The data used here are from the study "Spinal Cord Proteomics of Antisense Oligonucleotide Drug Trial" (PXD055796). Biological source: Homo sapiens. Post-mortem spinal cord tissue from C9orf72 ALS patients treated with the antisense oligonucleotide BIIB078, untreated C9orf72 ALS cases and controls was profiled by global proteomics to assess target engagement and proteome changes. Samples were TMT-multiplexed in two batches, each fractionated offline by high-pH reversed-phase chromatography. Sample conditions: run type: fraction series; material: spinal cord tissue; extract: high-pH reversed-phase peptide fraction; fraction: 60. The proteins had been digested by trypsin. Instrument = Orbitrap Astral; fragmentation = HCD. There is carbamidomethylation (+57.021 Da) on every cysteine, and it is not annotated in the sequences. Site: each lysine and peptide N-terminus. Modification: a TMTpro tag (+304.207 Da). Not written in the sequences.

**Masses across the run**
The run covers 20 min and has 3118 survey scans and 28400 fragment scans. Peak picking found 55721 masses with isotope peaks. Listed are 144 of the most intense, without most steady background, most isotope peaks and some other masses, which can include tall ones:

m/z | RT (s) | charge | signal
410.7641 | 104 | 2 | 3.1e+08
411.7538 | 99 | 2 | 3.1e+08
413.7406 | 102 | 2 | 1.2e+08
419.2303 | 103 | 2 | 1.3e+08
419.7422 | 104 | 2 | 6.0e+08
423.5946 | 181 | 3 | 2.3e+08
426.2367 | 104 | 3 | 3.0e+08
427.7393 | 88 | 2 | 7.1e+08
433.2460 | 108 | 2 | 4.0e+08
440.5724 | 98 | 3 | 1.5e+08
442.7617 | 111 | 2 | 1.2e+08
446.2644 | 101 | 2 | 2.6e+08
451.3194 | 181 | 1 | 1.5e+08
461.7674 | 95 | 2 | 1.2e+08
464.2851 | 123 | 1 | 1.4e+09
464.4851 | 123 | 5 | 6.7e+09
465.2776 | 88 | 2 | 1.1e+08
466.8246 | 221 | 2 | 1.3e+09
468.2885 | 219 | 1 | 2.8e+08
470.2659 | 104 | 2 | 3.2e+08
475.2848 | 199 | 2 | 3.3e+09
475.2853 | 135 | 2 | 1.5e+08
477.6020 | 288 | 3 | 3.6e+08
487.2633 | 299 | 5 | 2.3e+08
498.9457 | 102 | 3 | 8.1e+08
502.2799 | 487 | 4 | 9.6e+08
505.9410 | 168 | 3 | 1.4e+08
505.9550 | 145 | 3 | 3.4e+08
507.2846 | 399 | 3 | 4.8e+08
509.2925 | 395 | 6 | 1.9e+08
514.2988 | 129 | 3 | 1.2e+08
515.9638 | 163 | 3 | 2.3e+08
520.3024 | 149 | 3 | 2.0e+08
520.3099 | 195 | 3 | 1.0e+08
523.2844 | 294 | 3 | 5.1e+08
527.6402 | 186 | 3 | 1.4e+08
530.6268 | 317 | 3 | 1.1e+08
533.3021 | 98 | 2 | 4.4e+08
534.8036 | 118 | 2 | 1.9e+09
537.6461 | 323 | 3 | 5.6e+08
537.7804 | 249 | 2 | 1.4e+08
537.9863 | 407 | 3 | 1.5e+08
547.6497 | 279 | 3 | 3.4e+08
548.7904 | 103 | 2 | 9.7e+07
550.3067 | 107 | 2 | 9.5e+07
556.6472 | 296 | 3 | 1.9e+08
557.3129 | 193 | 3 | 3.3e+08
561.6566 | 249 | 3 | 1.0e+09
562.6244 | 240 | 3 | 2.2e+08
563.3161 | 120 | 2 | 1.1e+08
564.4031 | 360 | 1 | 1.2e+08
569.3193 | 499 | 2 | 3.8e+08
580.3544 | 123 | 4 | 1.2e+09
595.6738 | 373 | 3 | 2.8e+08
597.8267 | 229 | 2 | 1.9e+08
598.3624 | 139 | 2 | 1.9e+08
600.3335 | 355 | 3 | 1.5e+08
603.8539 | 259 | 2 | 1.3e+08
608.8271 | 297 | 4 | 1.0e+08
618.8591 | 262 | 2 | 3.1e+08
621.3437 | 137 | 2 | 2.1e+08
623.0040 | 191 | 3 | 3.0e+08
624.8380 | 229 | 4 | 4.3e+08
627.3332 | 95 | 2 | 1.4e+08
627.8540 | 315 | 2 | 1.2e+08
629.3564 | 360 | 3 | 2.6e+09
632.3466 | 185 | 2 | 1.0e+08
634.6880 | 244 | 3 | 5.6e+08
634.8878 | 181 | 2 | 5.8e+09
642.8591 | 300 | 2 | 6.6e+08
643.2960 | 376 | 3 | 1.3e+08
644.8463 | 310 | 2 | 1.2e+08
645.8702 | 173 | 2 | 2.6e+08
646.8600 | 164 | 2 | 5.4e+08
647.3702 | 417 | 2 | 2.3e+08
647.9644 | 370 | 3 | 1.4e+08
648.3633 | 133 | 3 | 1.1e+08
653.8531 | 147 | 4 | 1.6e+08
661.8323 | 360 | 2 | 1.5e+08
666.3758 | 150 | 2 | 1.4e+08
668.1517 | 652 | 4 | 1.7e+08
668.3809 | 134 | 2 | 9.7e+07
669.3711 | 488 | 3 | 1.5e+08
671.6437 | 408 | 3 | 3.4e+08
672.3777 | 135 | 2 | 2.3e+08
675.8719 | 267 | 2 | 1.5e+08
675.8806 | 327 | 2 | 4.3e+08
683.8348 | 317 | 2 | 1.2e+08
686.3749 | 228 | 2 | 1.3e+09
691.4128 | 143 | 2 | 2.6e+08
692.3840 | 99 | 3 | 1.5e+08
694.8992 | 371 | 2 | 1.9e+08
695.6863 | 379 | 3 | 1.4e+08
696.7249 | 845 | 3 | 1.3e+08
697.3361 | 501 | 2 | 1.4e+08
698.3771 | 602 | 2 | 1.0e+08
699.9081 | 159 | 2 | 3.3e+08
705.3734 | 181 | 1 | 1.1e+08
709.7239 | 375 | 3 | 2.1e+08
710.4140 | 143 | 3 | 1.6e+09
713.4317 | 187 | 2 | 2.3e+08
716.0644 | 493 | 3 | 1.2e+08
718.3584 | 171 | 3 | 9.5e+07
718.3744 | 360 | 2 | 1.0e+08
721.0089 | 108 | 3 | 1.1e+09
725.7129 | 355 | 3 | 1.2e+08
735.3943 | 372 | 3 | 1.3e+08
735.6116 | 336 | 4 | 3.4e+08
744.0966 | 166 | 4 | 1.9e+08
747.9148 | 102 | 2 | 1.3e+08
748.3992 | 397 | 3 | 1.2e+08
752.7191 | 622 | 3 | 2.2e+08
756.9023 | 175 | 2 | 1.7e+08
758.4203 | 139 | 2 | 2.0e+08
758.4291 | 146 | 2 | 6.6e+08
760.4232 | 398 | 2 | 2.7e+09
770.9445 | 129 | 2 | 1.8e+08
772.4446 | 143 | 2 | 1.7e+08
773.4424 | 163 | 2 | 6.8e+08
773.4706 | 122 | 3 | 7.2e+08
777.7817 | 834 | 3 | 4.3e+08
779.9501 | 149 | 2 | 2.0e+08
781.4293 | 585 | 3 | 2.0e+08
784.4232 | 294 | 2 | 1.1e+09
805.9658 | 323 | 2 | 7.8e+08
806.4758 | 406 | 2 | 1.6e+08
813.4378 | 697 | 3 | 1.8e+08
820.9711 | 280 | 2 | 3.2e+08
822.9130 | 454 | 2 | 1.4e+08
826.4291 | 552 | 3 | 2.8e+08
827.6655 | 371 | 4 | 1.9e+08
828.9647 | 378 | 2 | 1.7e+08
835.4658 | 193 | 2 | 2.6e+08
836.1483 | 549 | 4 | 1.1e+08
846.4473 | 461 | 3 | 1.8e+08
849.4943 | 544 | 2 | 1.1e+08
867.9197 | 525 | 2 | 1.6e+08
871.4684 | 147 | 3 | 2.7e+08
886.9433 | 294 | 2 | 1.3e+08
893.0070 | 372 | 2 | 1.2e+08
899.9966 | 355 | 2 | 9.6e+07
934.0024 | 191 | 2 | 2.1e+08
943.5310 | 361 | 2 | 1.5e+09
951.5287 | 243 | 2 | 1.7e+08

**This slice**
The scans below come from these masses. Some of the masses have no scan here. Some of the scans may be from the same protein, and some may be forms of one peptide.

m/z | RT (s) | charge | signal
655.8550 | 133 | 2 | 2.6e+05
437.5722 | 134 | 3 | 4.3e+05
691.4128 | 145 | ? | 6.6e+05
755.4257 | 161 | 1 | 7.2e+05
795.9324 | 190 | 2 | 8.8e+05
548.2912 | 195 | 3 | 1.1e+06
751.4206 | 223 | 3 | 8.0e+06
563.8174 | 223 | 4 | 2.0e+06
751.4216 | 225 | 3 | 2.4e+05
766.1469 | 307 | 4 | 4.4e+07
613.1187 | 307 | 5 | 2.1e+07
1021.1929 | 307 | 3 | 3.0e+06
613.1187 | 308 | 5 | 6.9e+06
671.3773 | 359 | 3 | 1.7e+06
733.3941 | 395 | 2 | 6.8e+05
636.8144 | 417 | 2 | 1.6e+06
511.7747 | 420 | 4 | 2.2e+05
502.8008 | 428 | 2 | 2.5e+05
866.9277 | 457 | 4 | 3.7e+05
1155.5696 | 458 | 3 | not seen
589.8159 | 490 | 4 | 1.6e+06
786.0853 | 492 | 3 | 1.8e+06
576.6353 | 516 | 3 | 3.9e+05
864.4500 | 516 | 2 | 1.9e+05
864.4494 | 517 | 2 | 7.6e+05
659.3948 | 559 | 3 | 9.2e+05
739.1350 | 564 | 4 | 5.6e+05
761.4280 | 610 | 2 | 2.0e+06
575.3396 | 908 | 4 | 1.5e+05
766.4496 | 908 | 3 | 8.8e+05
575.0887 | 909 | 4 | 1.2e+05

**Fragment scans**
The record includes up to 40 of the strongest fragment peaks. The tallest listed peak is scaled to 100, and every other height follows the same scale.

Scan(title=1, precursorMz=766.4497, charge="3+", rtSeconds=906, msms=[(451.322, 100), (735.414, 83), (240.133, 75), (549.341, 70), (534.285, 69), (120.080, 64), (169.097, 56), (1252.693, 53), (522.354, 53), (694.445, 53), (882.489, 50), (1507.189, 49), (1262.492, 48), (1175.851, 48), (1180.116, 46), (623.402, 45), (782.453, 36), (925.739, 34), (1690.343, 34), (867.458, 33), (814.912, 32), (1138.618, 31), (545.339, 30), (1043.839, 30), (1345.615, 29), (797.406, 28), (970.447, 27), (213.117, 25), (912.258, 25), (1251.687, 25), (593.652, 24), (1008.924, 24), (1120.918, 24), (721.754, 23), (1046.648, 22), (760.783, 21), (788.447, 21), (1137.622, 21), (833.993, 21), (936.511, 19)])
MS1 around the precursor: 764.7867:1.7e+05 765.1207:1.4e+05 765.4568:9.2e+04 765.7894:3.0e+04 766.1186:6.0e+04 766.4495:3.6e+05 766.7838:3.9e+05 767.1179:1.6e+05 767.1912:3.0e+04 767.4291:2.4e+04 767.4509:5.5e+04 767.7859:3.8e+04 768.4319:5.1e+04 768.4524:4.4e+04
Explained peaks:
- y1 +K, 451.32
- y2 +A, 522.35
- y3 +T, 623.40
- y4 +A, 694.45
- y8, 1046.65
- b2 +ML, 549.34
- b3 +W, 735.41
- b4 +F, 882.49
- b7 +QGA, 1138.62
- b8 +I, 1251.69
- prec-NH3³⁺, 760.78
- internal PAA, 240.13
- F immonium, 120.08
Top hit: MLWFQGAIPAAIATAK (prob. 99%)
From: UBX domain-containing protein 4 (UBXN4, Q92575)

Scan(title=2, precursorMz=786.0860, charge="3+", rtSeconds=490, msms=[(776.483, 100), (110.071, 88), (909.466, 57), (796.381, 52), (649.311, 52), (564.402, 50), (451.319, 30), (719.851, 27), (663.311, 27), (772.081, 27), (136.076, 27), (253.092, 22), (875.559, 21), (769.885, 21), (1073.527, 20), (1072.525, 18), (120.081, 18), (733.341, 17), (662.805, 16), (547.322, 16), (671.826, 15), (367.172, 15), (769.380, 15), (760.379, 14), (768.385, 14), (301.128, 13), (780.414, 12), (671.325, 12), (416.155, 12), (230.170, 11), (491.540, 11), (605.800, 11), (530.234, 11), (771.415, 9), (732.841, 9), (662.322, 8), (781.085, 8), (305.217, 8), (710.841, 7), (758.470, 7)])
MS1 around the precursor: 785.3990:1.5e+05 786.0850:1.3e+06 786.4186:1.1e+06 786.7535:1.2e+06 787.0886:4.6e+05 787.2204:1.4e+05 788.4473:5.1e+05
Explained peaks:
- y1 +K, 451.32
- y2 +L, 564.40
- y4 +PD, 776.48
- y5 +V, 875.56
- b3 +DND, 649.31
- b4 +F, 796.38
- b5 +I, 909.47
- b6 +Y, 1072.53
- b8²⁺ +HD, 662.81
- y4-H2O, 758.47
- b9-NH3²⁺, 732.84
- a4, 768.39
- prec-NH3³⁺, 780.41
- internal HD, 253.09
- internal YH, 301.13
- internal YHD, 416.16
- H immonium, 110.07
- F immonium, 120.08
- Y immonium, 136.08
- cleaved tag, 305.22
- b6 isotope, 1073.53
Top hit: DNDFIYHDR[Deamidated]VPDLK (prob. 98%)
From: Programmed cell death 6-interacting protein (PDCD6IP, Q8WUM4)

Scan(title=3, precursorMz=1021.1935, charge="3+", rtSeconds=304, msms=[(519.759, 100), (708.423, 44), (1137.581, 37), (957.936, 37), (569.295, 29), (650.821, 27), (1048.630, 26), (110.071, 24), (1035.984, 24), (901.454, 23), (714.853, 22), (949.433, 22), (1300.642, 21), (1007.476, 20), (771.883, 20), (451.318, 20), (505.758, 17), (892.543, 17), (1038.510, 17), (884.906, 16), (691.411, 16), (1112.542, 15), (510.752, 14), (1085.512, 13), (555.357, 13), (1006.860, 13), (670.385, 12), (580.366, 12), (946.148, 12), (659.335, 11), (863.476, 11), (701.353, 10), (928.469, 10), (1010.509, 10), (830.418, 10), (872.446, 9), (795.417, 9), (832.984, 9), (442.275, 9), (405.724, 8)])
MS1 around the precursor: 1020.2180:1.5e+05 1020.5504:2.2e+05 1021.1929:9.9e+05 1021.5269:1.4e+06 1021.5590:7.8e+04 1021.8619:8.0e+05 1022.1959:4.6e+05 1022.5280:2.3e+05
Explained peaks:
- y1 +K, 451.32
- y2 +E, 580.37
- y3 +Q, 708.42
- y5 +AI, 892.54
- y7 +GV, 1048.63
- b1 +H, 442.28
- b2 +I, 555.36
- b3 +D, 670.39
- b4 +C, 830.42
- b5 +A, 901.45
- b6 +H, 1038.51
- b6²⁺, 519.76
- b7 +V, 1137.58
- b7²⁺, 569.30
- b8 +Y, 1300.64
- b8²⁺, 650.82
- b9²⁺ +Q, 714.85
- b10²⁺ +N, 771.88
- b13²⁺ +ENE, 957.94
- b14²⁺ +V, 1007.48
- b15²⁺ +G, 1035.98
- b16²⁺ +V, 1085.51
- b6-H2O²⁺, 510.75
- b12-NH3²⁺, 884.91
- b13-NH3²⁺, 949.43
- a6, 1010.51
- H immonium, 110.07
Top hit: HIDCAHVYQNENEVGVAIQEK (prob. 99%)
From: Aldo-keto reductase family 1 member B1 (AKR1B1, P15121)

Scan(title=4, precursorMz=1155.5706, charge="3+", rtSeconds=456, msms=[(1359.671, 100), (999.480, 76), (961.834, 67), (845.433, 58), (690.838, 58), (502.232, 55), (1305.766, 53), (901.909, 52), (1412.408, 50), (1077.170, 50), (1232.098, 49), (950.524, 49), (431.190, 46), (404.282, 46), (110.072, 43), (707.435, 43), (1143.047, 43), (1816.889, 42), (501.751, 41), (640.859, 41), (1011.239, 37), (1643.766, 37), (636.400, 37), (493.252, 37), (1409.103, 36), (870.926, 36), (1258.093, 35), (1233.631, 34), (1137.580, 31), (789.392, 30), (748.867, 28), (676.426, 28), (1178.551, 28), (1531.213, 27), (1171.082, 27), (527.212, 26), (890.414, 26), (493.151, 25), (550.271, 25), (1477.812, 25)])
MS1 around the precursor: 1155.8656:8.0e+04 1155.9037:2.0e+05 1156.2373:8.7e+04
Explained peaks:
- y3 +GQK, 636.40
- y4 +A, 707.44
- y7 +GAD, 950.52
- y10 +PAD, 1233.63
- y26²⁺, 1531.21
- b1 +V, 404.28
- b4 +YYD, 845.43
- b9, 1359.67
- b10²⁺ +H, 748.87
- b12²⁺ +PF, 870.93
- b15²⁺ +GEA, 999.48
- b20²⁺, 1258.09
- internal PFGE, 431.19
- internal PFGEA, 502.23
- internal PADGAD, 527.21
- H immonium, 110.07
Top hit: VYYDGTVEQHPFGEAAYPADGADAGQK (prob. 90%)
From: UPF0669 protein C6orf120 (C6orf120, Q7Z4R8)

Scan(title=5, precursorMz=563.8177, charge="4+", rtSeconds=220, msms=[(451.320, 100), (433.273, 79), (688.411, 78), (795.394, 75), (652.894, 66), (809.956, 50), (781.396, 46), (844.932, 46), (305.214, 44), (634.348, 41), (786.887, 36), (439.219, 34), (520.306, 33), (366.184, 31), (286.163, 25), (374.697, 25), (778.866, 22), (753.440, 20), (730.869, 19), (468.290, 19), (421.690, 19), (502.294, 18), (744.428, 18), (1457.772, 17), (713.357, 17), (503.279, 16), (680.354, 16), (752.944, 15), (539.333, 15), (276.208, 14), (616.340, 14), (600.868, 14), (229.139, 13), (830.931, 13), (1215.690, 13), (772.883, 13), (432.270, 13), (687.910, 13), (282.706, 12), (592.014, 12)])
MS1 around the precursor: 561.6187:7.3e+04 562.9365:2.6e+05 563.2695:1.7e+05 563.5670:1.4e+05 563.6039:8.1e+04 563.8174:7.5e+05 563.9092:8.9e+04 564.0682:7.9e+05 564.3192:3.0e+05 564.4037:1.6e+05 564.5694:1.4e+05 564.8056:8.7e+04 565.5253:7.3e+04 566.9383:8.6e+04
Explained peaks:
- y1 +K, 451.32
- y2²⁺ +L, 282.71
- y6²⁺, 539.33
- y8²⁺ +NL, 652.89
- y9²⁺ +A, 688.41
- y10²⁺ +E, 752.94
- y10³⁺, 502.29
- y11²⁺ +N, 809.96
- b1 +Q, 433.27
- b2 +S, 520.31
- b3 +N, 634.35
- b10²⁺, 730.87
- b11²⁺ +E, 795.39
- b12²⁺ +V, 844.93
- y10-NH3²⁺, 744.43
- b2-NH3, 503.28
- b3-H2O, 616.34
- b11-NH3²⁺, 786.89
- cleaved tag, 305.21
- y10²⁺ isotope, 753.44
Top hit: QSNNEANLREEVLK (prob. 99%)
From: Programmed cell death 6-interacting protein (PDCD6IP, Q8WUM4)

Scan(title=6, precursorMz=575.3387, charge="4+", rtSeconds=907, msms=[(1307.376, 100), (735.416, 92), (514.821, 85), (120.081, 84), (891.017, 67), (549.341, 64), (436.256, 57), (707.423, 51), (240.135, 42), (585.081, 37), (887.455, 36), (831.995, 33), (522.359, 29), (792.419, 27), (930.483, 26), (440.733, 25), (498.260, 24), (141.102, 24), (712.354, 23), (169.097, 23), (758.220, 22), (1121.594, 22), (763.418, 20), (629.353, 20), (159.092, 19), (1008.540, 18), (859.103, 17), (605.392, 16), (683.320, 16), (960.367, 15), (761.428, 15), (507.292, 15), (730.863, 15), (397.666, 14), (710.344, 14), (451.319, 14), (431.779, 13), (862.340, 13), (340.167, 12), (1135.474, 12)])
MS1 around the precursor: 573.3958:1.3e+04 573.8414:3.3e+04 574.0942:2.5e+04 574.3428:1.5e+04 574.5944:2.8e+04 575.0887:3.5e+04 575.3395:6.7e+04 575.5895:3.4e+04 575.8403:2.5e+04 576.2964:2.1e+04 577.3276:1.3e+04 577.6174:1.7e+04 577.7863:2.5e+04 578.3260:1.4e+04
Explained peaks:
- y1 +K, 451.32
- y2 +A, 522.36
- b1 +M, 436.26
- b2 +L, 549.34
- b3 +W, 735.42
- y3-H2O, 605.39
- y8-H2O²⁺, 514.82
- b7-NH3, 1121.59
- a3, 707.42
- internal PA-CO, 141.10
- internal PA, 169.10
- internal PAA, 240.14
- F immonium, 120.08
- W immonium, 159.09
Top hit: MLWFQGAIPAAIATAK with an M+1 precursor (prob. 50%)
From: UBX domain-containing protein 4 (UBXN4, Q92575), if the peptide is right

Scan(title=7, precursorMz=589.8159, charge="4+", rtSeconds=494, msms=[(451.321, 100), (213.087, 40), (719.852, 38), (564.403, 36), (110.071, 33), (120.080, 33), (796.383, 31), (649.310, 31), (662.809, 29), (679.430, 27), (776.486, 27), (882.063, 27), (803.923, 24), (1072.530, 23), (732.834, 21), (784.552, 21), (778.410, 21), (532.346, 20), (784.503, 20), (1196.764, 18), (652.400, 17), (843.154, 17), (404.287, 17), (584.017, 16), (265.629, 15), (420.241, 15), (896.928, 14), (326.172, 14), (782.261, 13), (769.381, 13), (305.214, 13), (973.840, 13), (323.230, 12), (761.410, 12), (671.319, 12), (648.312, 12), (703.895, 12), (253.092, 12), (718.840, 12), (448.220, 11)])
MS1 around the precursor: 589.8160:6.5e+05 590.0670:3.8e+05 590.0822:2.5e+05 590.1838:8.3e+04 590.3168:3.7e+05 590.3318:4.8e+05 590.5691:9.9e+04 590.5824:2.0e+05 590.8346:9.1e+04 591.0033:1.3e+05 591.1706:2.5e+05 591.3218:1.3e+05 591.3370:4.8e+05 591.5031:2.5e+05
Explained peaks:
- y1 +K, 451.32
- y2 +L, 564.40
- y3 +D, 679.43
- y4 +P, 776.49
- b1 +D, 420.24
- b3 +ND, 649.31
- b4 +F, 796.38
- b6 +IY, 1072.53
- b8²⁺ +HD, 662.81
- internal PD, 213.09
- internal HD, 253.09
- internal PDL, 326.17
- H immonium, 110.07
- F immonium, 120.08
- cleaved tag, 305.21
Top hit: DNDFIYHDRVPDLK with an M+1 precursor (prob. 85%) / DN[Deamidated]DFIYHDRVPDLK (prob. 5%)
The 1 Da shift has two readings: isotope or deamidation.
From: Programmed cell death 6-interacting protein (PDCD6IP, Q8WUM4)

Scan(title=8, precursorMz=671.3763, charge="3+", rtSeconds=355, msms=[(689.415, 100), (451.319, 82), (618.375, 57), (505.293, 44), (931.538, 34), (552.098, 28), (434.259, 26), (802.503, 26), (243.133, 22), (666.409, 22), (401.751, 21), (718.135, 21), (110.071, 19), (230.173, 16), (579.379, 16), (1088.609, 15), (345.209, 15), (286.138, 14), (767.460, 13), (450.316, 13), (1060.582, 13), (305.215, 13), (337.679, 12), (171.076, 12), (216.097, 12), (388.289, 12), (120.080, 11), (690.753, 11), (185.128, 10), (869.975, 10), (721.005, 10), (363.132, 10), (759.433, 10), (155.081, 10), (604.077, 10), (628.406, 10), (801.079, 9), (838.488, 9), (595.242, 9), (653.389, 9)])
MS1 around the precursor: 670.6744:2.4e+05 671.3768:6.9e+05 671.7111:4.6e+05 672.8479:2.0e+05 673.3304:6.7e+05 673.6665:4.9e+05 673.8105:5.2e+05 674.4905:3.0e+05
Explained peaks:
- y1 +K, 451.32
- y2 +Q, 579.38
- y3 +S, 666.41
- y4 +T, 767.46
- y5 +A, 838.49
- b1 +E, 434.26
- b2 +A, 505.29
- b3 +L, 618.38
- b4 +A, 689.42
- b5 +L, 802.50
- b6 +E, 931.54
- b7 +E, 1060.58
- internal AL, 185.13
- internal SQ, 216.10
- internal LE, 243.13
- cleaved tag, 305.22
Top hit: EALALEENATSQK (prob. 99%)
From: Rho guanine nucleotide exchange factor 40 (ARHGEF40, Q8TER5)

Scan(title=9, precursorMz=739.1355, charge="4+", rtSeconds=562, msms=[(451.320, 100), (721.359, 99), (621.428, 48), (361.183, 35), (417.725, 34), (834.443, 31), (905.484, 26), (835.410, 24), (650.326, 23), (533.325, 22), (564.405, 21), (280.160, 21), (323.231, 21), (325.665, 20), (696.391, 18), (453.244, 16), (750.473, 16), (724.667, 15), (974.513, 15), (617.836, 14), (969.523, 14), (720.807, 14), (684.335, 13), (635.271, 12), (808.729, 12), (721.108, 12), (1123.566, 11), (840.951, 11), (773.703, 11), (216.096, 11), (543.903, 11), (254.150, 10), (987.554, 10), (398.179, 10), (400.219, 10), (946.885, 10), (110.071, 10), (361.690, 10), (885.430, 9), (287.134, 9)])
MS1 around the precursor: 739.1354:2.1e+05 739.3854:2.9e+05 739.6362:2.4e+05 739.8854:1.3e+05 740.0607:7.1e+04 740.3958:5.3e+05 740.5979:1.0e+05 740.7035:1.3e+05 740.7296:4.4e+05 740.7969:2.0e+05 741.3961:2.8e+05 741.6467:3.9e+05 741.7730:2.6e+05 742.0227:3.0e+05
Explained peaks:
- y1 +K, 451.32
- y2 +L, 564.41
- y3 +G, 621.43
- y4 +E, 750.47
- b3 +NCA, 650.33
- b4 +A, 721.36
- b5 +L, 834.44
- b6 +A, 905.48
- b7-H2O, 974.51
- internal SQ, 216.10
- internal ASQ, 287.13
- internal LASQ, 400.22
Top hit: NCAALASQIAAEQNLDNDEGLK (prob. 90%)
From: Programmed cell death 6-interacting protein (PDCD6IP, Q8WUM4)

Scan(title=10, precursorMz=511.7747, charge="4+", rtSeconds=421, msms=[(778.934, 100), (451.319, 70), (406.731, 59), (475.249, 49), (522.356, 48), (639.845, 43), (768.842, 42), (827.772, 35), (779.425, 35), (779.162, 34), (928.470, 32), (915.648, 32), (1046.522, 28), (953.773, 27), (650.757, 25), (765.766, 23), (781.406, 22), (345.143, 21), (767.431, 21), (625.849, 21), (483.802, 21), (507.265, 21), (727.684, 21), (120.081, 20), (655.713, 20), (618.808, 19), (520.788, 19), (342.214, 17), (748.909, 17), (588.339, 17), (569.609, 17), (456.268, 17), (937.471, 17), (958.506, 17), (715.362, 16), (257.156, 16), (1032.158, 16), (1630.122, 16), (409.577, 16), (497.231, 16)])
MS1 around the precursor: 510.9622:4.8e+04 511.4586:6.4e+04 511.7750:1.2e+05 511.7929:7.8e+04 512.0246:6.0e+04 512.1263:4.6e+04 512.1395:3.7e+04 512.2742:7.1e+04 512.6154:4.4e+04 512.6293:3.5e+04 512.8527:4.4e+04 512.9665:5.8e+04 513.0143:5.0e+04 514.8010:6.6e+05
Explained peaks:
- y4, 507.27
- b2²⁺ +AH, 257.16
- b4²⁺ +GL, 342.21
- b5²⁺ +E, 406.73
- b6²⁺ +V, 456.27
- b7²⁺ +E, 520.79
- F immonium, 120.08
Top hit: AHGLEVEPSALEQGFR (prob. 90%)
From: Haloacid dehalogenase-like hydrolase domain-containing protein 3 (HDHD3, Q9BSH5)

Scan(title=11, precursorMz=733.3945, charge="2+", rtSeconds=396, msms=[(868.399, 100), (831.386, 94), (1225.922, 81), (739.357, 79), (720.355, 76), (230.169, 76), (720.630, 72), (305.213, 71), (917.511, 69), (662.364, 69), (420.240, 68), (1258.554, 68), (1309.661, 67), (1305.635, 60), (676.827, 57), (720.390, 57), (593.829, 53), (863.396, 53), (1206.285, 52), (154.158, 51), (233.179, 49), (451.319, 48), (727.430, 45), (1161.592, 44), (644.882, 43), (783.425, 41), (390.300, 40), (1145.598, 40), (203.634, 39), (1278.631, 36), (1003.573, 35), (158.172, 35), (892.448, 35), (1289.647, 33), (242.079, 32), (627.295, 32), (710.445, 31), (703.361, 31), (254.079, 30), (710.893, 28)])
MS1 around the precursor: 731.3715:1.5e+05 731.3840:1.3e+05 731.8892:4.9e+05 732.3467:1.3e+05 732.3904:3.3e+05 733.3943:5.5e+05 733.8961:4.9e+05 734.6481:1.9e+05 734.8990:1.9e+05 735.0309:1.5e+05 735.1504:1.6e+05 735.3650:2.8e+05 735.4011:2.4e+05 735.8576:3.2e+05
Explained peaks:
- y1 +K, 451.32
- y3 +EF, 727.43
- b1 +D, 420.24
- b4 +GFD, 739.36
- b5 +E, 868.40
- cleaved tag, 305.21
Top hit: DGFDEFK (prob. 90%)
From: Protein PML (PML, P29590) (or a close relative)

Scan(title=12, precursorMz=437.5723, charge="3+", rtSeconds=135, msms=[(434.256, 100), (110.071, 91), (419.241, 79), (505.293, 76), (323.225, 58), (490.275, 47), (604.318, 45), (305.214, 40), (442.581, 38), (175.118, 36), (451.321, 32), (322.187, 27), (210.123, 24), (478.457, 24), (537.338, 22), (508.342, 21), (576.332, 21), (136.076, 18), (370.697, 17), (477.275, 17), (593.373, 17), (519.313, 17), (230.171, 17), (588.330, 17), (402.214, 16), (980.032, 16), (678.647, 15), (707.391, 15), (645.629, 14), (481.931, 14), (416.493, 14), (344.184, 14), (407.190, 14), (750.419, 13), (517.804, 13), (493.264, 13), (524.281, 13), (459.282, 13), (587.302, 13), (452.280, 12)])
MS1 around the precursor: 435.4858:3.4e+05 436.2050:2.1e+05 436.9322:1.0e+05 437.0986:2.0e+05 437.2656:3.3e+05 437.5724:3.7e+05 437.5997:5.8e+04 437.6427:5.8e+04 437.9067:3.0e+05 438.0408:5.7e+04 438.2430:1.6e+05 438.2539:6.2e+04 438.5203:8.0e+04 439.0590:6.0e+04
Explained peaks:
- y1 +R, 175.12
- y2 +F, 322.19
- y3 +P, 419.24
- y3²⁺, 210.12
- y4 +A, 490.28
- y5 +N, 604.32
- b1 +E, 434.26
- b2 +A, 505.29
- b4 +TT, 707.39
- y3-NH3, 402.21
- y6-H2O²⁺, 344.18
- b3-H2O, 588.33
- cleaved tag, 305.21
Top hit: EATTNAPFR (prob. 99%)
From: Leukocyte elastase inhibitor (SERPINB1, P30740)

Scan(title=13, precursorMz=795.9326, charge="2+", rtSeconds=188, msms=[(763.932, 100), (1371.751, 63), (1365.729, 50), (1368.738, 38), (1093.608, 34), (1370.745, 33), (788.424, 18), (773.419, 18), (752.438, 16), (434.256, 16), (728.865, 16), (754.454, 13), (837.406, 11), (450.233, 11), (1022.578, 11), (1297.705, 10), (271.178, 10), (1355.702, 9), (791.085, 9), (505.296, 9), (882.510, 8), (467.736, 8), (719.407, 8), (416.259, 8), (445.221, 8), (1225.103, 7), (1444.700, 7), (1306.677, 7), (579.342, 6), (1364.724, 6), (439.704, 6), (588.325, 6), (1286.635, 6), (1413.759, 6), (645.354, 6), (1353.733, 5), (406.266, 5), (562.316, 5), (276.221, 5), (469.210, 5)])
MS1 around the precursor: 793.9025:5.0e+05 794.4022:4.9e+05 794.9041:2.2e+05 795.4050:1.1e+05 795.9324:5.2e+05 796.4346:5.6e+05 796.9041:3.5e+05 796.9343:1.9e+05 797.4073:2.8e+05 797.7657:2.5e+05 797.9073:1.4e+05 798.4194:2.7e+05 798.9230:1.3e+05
Explained peaks:
- y3 +QIR, 416.26
- y6 +PQL, 754.45
- y7 +Q, 882.51
- b1 +E, 434.26
- b2 +A, 505.30
- b3 +G, 562.32
- b5 +M[Oxidation]Q, 837.41
- y2-NH3, 271.18
- y10-CH4SO, 1093.61
- b4-CH4SO, 645.35
- b9-NH3, 1286.64
- a1, 406.27
- prec-CH4SO²⁺, 763.93
Top hit: EAGM[Oxidation]QPQLQIR (prob. 90%)
From: Hypoxia up-regulated protein 1 (HYOU1, Q9Y4L1)

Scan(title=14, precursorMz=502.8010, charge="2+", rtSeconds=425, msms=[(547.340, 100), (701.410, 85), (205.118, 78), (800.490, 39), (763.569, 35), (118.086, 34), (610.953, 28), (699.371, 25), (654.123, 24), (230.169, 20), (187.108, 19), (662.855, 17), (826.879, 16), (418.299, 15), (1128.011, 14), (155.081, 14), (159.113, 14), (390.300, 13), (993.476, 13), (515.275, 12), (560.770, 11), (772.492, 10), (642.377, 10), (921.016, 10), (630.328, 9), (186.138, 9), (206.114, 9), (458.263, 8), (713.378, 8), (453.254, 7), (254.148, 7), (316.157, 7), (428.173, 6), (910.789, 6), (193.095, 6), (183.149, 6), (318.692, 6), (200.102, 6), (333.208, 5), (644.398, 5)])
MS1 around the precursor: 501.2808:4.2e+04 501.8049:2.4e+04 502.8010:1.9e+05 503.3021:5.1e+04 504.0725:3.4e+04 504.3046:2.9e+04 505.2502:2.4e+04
Explained peaks:
- y1 +V, 118.09
- y2 +S, 205.12
- y5 +PGV, 458.26
- b1 +I, 418.30
- b2 +E, 547.34
- b3 +P, 644.40
- b4 +G, 701.41
- b5 +V, 800.49
- y2-H2O, 187.11
- a1, 390.30
- a5, 772.49
- internal PG, 155.08
- internal PGV, 254.15
Top hit: IEPGVSV (prob. 90%) / LEPGVSV (prob. 5%)
Leucine and isoleucine cannot be told apart here.
From: Leucine--tRNA ligase, cytoplasmic (LARS1, Q9P2J5) (or a close relative)

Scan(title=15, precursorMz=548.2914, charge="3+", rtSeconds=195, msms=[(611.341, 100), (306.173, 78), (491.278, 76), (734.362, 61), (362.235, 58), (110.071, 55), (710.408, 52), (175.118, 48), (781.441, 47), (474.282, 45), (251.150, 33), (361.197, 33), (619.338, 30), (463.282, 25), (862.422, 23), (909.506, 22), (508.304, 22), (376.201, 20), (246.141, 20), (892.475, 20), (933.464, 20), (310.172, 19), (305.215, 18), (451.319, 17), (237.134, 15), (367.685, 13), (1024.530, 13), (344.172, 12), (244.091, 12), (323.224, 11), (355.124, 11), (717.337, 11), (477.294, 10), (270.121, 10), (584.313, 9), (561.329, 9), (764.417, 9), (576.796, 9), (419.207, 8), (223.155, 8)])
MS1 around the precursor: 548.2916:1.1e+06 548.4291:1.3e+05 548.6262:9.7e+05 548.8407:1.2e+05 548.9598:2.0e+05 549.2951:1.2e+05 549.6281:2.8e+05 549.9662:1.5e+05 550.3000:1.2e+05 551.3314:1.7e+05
Explained peaks:
- y1 +R, 175.12
- y2 +W, 361.20
- y3 +L, 474.28
- y4 +H, 611.34
- y4²⁺, 306.17
- y5 +V, 710.41
- y6 +A, 781.44
- y7 +Q, 909.51
- y8 +D, 1024.53
- y9²⁺ +Q, 576.80
- b1 +G, 362.24
- b2 +E, 491.28
- b3 +Q, 619.34
- b4 +D, 734.36
- b5 +Q, 862.42
- b6 +A, 933.46
- y2-NH3, 344.17
- y6-NH3, 764.42
- y7-NH3, 892.48
- b4-NH3, 717.34
- a2, 463.28
- internal HL-CO, 223.16
- internal VH, 237.13
- internal QD, 244.09
- internal HL, 251.15
- H immonium, 110.07
- cleaved tag, 305.22
Top hit: GEQDQAVHLWR (prob. 99%)
From: Protein NipSnap homolog 1 (NIPSNAP1, Q9BPW8) (or a close relative)

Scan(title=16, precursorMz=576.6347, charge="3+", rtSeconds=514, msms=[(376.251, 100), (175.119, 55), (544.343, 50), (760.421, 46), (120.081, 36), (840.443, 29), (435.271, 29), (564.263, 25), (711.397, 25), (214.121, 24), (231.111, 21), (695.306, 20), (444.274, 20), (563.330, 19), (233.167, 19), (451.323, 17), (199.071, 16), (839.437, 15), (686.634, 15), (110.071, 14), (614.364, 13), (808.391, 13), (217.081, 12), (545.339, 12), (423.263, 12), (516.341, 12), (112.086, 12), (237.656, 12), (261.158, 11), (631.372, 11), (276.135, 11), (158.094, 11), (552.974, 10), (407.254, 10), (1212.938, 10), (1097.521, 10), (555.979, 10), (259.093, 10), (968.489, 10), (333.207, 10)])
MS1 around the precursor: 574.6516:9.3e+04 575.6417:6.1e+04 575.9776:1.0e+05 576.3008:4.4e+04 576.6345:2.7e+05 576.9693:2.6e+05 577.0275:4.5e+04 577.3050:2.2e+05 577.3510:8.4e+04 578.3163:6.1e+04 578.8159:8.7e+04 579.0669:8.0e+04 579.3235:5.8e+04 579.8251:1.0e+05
Explained peaks:
- y1 +R, 175.12
- y3 +FL, 435.27
- y4 +Q, 563.33
- y6 +EF, 839.44
- y7 +E, 968.49
- y8 +E, 1097.52
- b1 +A, 376.25
- b3 +PA, 544.34
- b4 +S, 631.37
- b5 +E, 760.42
- y1-NH3, 158.09
- a3, 516.34
- internal SE-H2O, 199.07
- internal SE, 217.08
- internal FL-CO, 233.17
- internal EE, 259.09
- internal FL, 261.16
- internal FQ, 276.14
- R-NH3 immonium, 112.09
- F immonium, 120.08
Top hit: APASEEEFQFLR (prob. 99%)
From: Protein PML (PML, P29590)

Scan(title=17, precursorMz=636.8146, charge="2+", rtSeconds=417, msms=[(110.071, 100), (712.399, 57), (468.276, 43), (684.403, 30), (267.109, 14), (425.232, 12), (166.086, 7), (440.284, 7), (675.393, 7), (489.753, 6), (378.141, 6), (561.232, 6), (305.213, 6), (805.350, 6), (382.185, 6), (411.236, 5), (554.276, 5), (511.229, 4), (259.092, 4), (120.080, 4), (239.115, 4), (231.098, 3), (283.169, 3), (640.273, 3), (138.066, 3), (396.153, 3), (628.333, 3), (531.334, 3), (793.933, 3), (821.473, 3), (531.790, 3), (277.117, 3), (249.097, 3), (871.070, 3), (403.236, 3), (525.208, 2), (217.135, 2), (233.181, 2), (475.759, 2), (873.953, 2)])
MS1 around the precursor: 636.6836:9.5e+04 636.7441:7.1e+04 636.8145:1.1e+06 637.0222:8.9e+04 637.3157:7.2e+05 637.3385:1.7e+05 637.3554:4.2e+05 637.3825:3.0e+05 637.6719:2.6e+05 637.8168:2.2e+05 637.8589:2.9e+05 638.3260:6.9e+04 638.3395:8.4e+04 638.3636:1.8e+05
Explained peaks:
- y1 +F, 166.09
- y4 +HEE, 561.23
- y6 +PF, 805.35
- b1 +Y, 468.28
- b3 +PF, 712.40
- b4²⁺ +H, 425.23
- b5²⁺ +E, 489.75
- b6²⁺ +E, 554.28
- y2-H2O, 277.12
- a1, 440.28
- a3, 684.40
- internal EE-CO, 231.10
- internal HE-CO, 239.12
- internal HE-H2O, 249.10
- internal EE, 259.09
- internal HE, 267.11
- internal HEE-H2O, 378.14
- internal PFH, 382.19
- internal HEE, 396.15
- internal PFHE, 511.23
- internal PFHEE, 640.27
- H immonium, 110.07
- F immonium, 120.08
- cleaved tag, 305.21
Top hit: YPFHEEF (prob. 90%)
From: Aldo-keto reductase family 1 member B1 (AKR1B1, P15121)

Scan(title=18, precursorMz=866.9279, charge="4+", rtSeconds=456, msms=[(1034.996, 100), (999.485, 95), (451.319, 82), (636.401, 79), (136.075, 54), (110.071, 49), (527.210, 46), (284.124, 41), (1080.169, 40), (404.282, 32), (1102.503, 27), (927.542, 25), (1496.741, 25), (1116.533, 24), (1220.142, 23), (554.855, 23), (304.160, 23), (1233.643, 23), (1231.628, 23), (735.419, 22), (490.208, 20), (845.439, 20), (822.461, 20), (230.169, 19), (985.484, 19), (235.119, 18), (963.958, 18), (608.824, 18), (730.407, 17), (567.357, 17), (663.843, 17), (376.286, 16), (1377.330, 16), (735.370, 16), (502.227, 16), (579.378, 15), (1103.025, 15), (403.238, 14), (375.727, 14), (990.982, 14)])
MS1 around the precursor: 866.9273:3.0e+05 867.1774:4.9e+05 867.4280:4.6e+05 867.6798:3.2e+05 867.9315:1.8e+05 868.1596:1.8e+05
Same neutral mass as scan 4, at another charge and at about the same time. The peaks in common include that scan's b1, b4, b15²⁺, y3 and y10.
Explained peaks:
- y1 +K, 451.32
- y2 +Q, 579.38
- y3 +G, 636.40
- y5 +DA, 822.46
- y10, 1233.64
- b1 +V, 404.28
- b2 +Y, 567.36
- b3 +Y, 730.41
- b4 +D, 845.44
- b8, 1231.63
- b10 +QH, 1496.74
- b14²⁺, 963.96
- b15²⁺ +A, 999.49
- b16²⁺ +A, 1035.00
- b17²⁺ +Y, 1116.53
- b6-H2O, 985.48
- b15-NH3²⁺, 990.98
- a1, 376.29
- internal HP, 235.12
- internal PAD, 284.12
- internal PFGEA, 502.23
- internal PADGAD, 527.21
- H immonium, 110.07
- Y immonium, 136.08
Top hit: VYYDGTVEQHPFGEAAYPADGADAGQK (prob. 99%)
From: UPF0669 protein C6orf120 (C6orf120, Q7Z4R8)

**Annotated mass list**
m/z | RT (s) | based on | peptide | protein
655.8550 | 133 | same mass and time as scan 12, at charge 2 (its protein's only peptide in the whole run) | EATTNAPFR | SERPINB1 (rests on one peptide)
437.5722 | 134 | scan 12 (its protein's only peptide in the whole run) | EATTNAPFR | SERPINB1 (rests on one peptide)
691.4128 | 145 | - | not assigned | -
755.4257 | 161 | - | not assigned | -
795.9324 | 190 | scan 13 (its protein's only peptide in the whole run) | EAGM[Oxidation]QPQLQIR | HYOU1 (rests on one peptide)
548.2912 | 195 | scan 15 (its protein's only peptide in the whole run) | GEQDQAVHLWR | NIPSNAP1 (or a close relative) (rests on one peptide)
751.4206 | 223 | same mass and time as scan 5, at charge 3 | QSNNEANLREEVLK | PDCD6IP
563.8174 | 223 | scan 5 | QSNNEANLREEVLK | PDCD6IP
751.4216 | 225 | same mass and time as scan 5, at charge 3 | QSNNEANLREEVLK | PDCD6IP
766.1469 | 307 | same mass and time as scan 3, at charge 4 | HIDCAHVYQNENEVGVAIQEK | AKR1B1
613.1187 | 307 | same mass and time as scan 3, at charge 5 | HIDCAHVYQNENEVGVAIQEK | AKR1B1
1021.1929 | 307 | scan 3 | HIDCAHVYQNENEVGVAIQEK | AKR1B1
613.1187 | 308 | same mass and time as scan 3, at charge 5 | HIDCAHVYQNENEVGVAIQEK | AKR1B1
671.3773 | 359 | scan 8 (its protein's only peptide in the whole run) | EALALEENATSQK | ARHGEF40 (rests on one peptide)
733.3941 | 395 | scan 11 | DGFDEFK | PML (or a close relative)
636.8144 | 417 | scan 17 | YPFHEEF | AKR1B1
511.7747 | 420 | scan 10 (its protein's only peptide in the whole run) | AHGLEVEPSALEQGFR | HDHD3 (rests on one peptide)
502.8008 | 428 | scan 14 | IEPGVSV | LARS1 (or a close relative)
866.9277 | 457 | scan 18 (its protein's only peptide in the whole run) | VYYDGTVEQHPFGEAAYPADGADAGQK | C6orf120 (rests on one peptide)
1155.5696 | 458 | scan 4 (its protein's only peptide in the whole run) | VYYDGTVEQHPFGEAAYPADGADAGQK | C6orf120 (rests on one peptide)
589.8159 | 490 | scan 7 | DNDFIYHDRVPDLK with an M+1 precursor | PDCD6IP
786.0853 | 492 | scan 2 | DNDFIYHDR[Deamidated]VPDLK | PDCD6IP
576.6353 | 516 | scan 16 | APASEEEFQFLR | PML
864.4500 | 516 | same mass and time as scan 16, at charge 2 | APASEEEFQFLR | PML
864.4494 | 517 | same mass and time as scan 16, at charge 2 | APASEEEFQFLR | PML
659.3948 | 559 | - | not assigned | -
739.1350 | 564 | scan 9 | NCAALASQIAAEQNLDNDEGLK | PDCD6IP
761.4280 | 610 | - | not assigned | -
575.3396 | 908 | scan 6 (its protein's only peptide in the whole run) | MLWFQGAIPAAIATAK with an M+1 precursor (uncertain) | UBXN4, if the peptide is right (rests on one peptide)
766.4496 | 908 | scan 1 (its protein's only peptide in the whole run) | MLWFQGAIPAAIATAK | UBXN4 (rests on one peptide)
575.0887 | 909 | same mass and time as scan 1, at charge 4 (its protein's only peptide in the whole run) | MLWFQGAIPAAIATAK | UBXN4 (rests on one peptide)

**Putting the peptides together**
- Scans 2, 5, 7 and 9: 3 peptides of Programmed cell death 6-interacting protein (PDCD6IP, Q8WUM4). These scans cover residues 126-147, 314-327 and 641-654 of its 868 residues.
- Scans 3 and 17: 2 peptides of Aldo-keto reductase family 1 member B1 (AKR1B1, P15121). These scans cover residues 42-62 and 310-316 of its 316 residues.
- Scans 11 and 16: 2 peptides of Protein PML (PML, P29590). These scans cover residues 45-56 and 374-380 of its 882 residues. 1 of the peptides could also come from a close relative.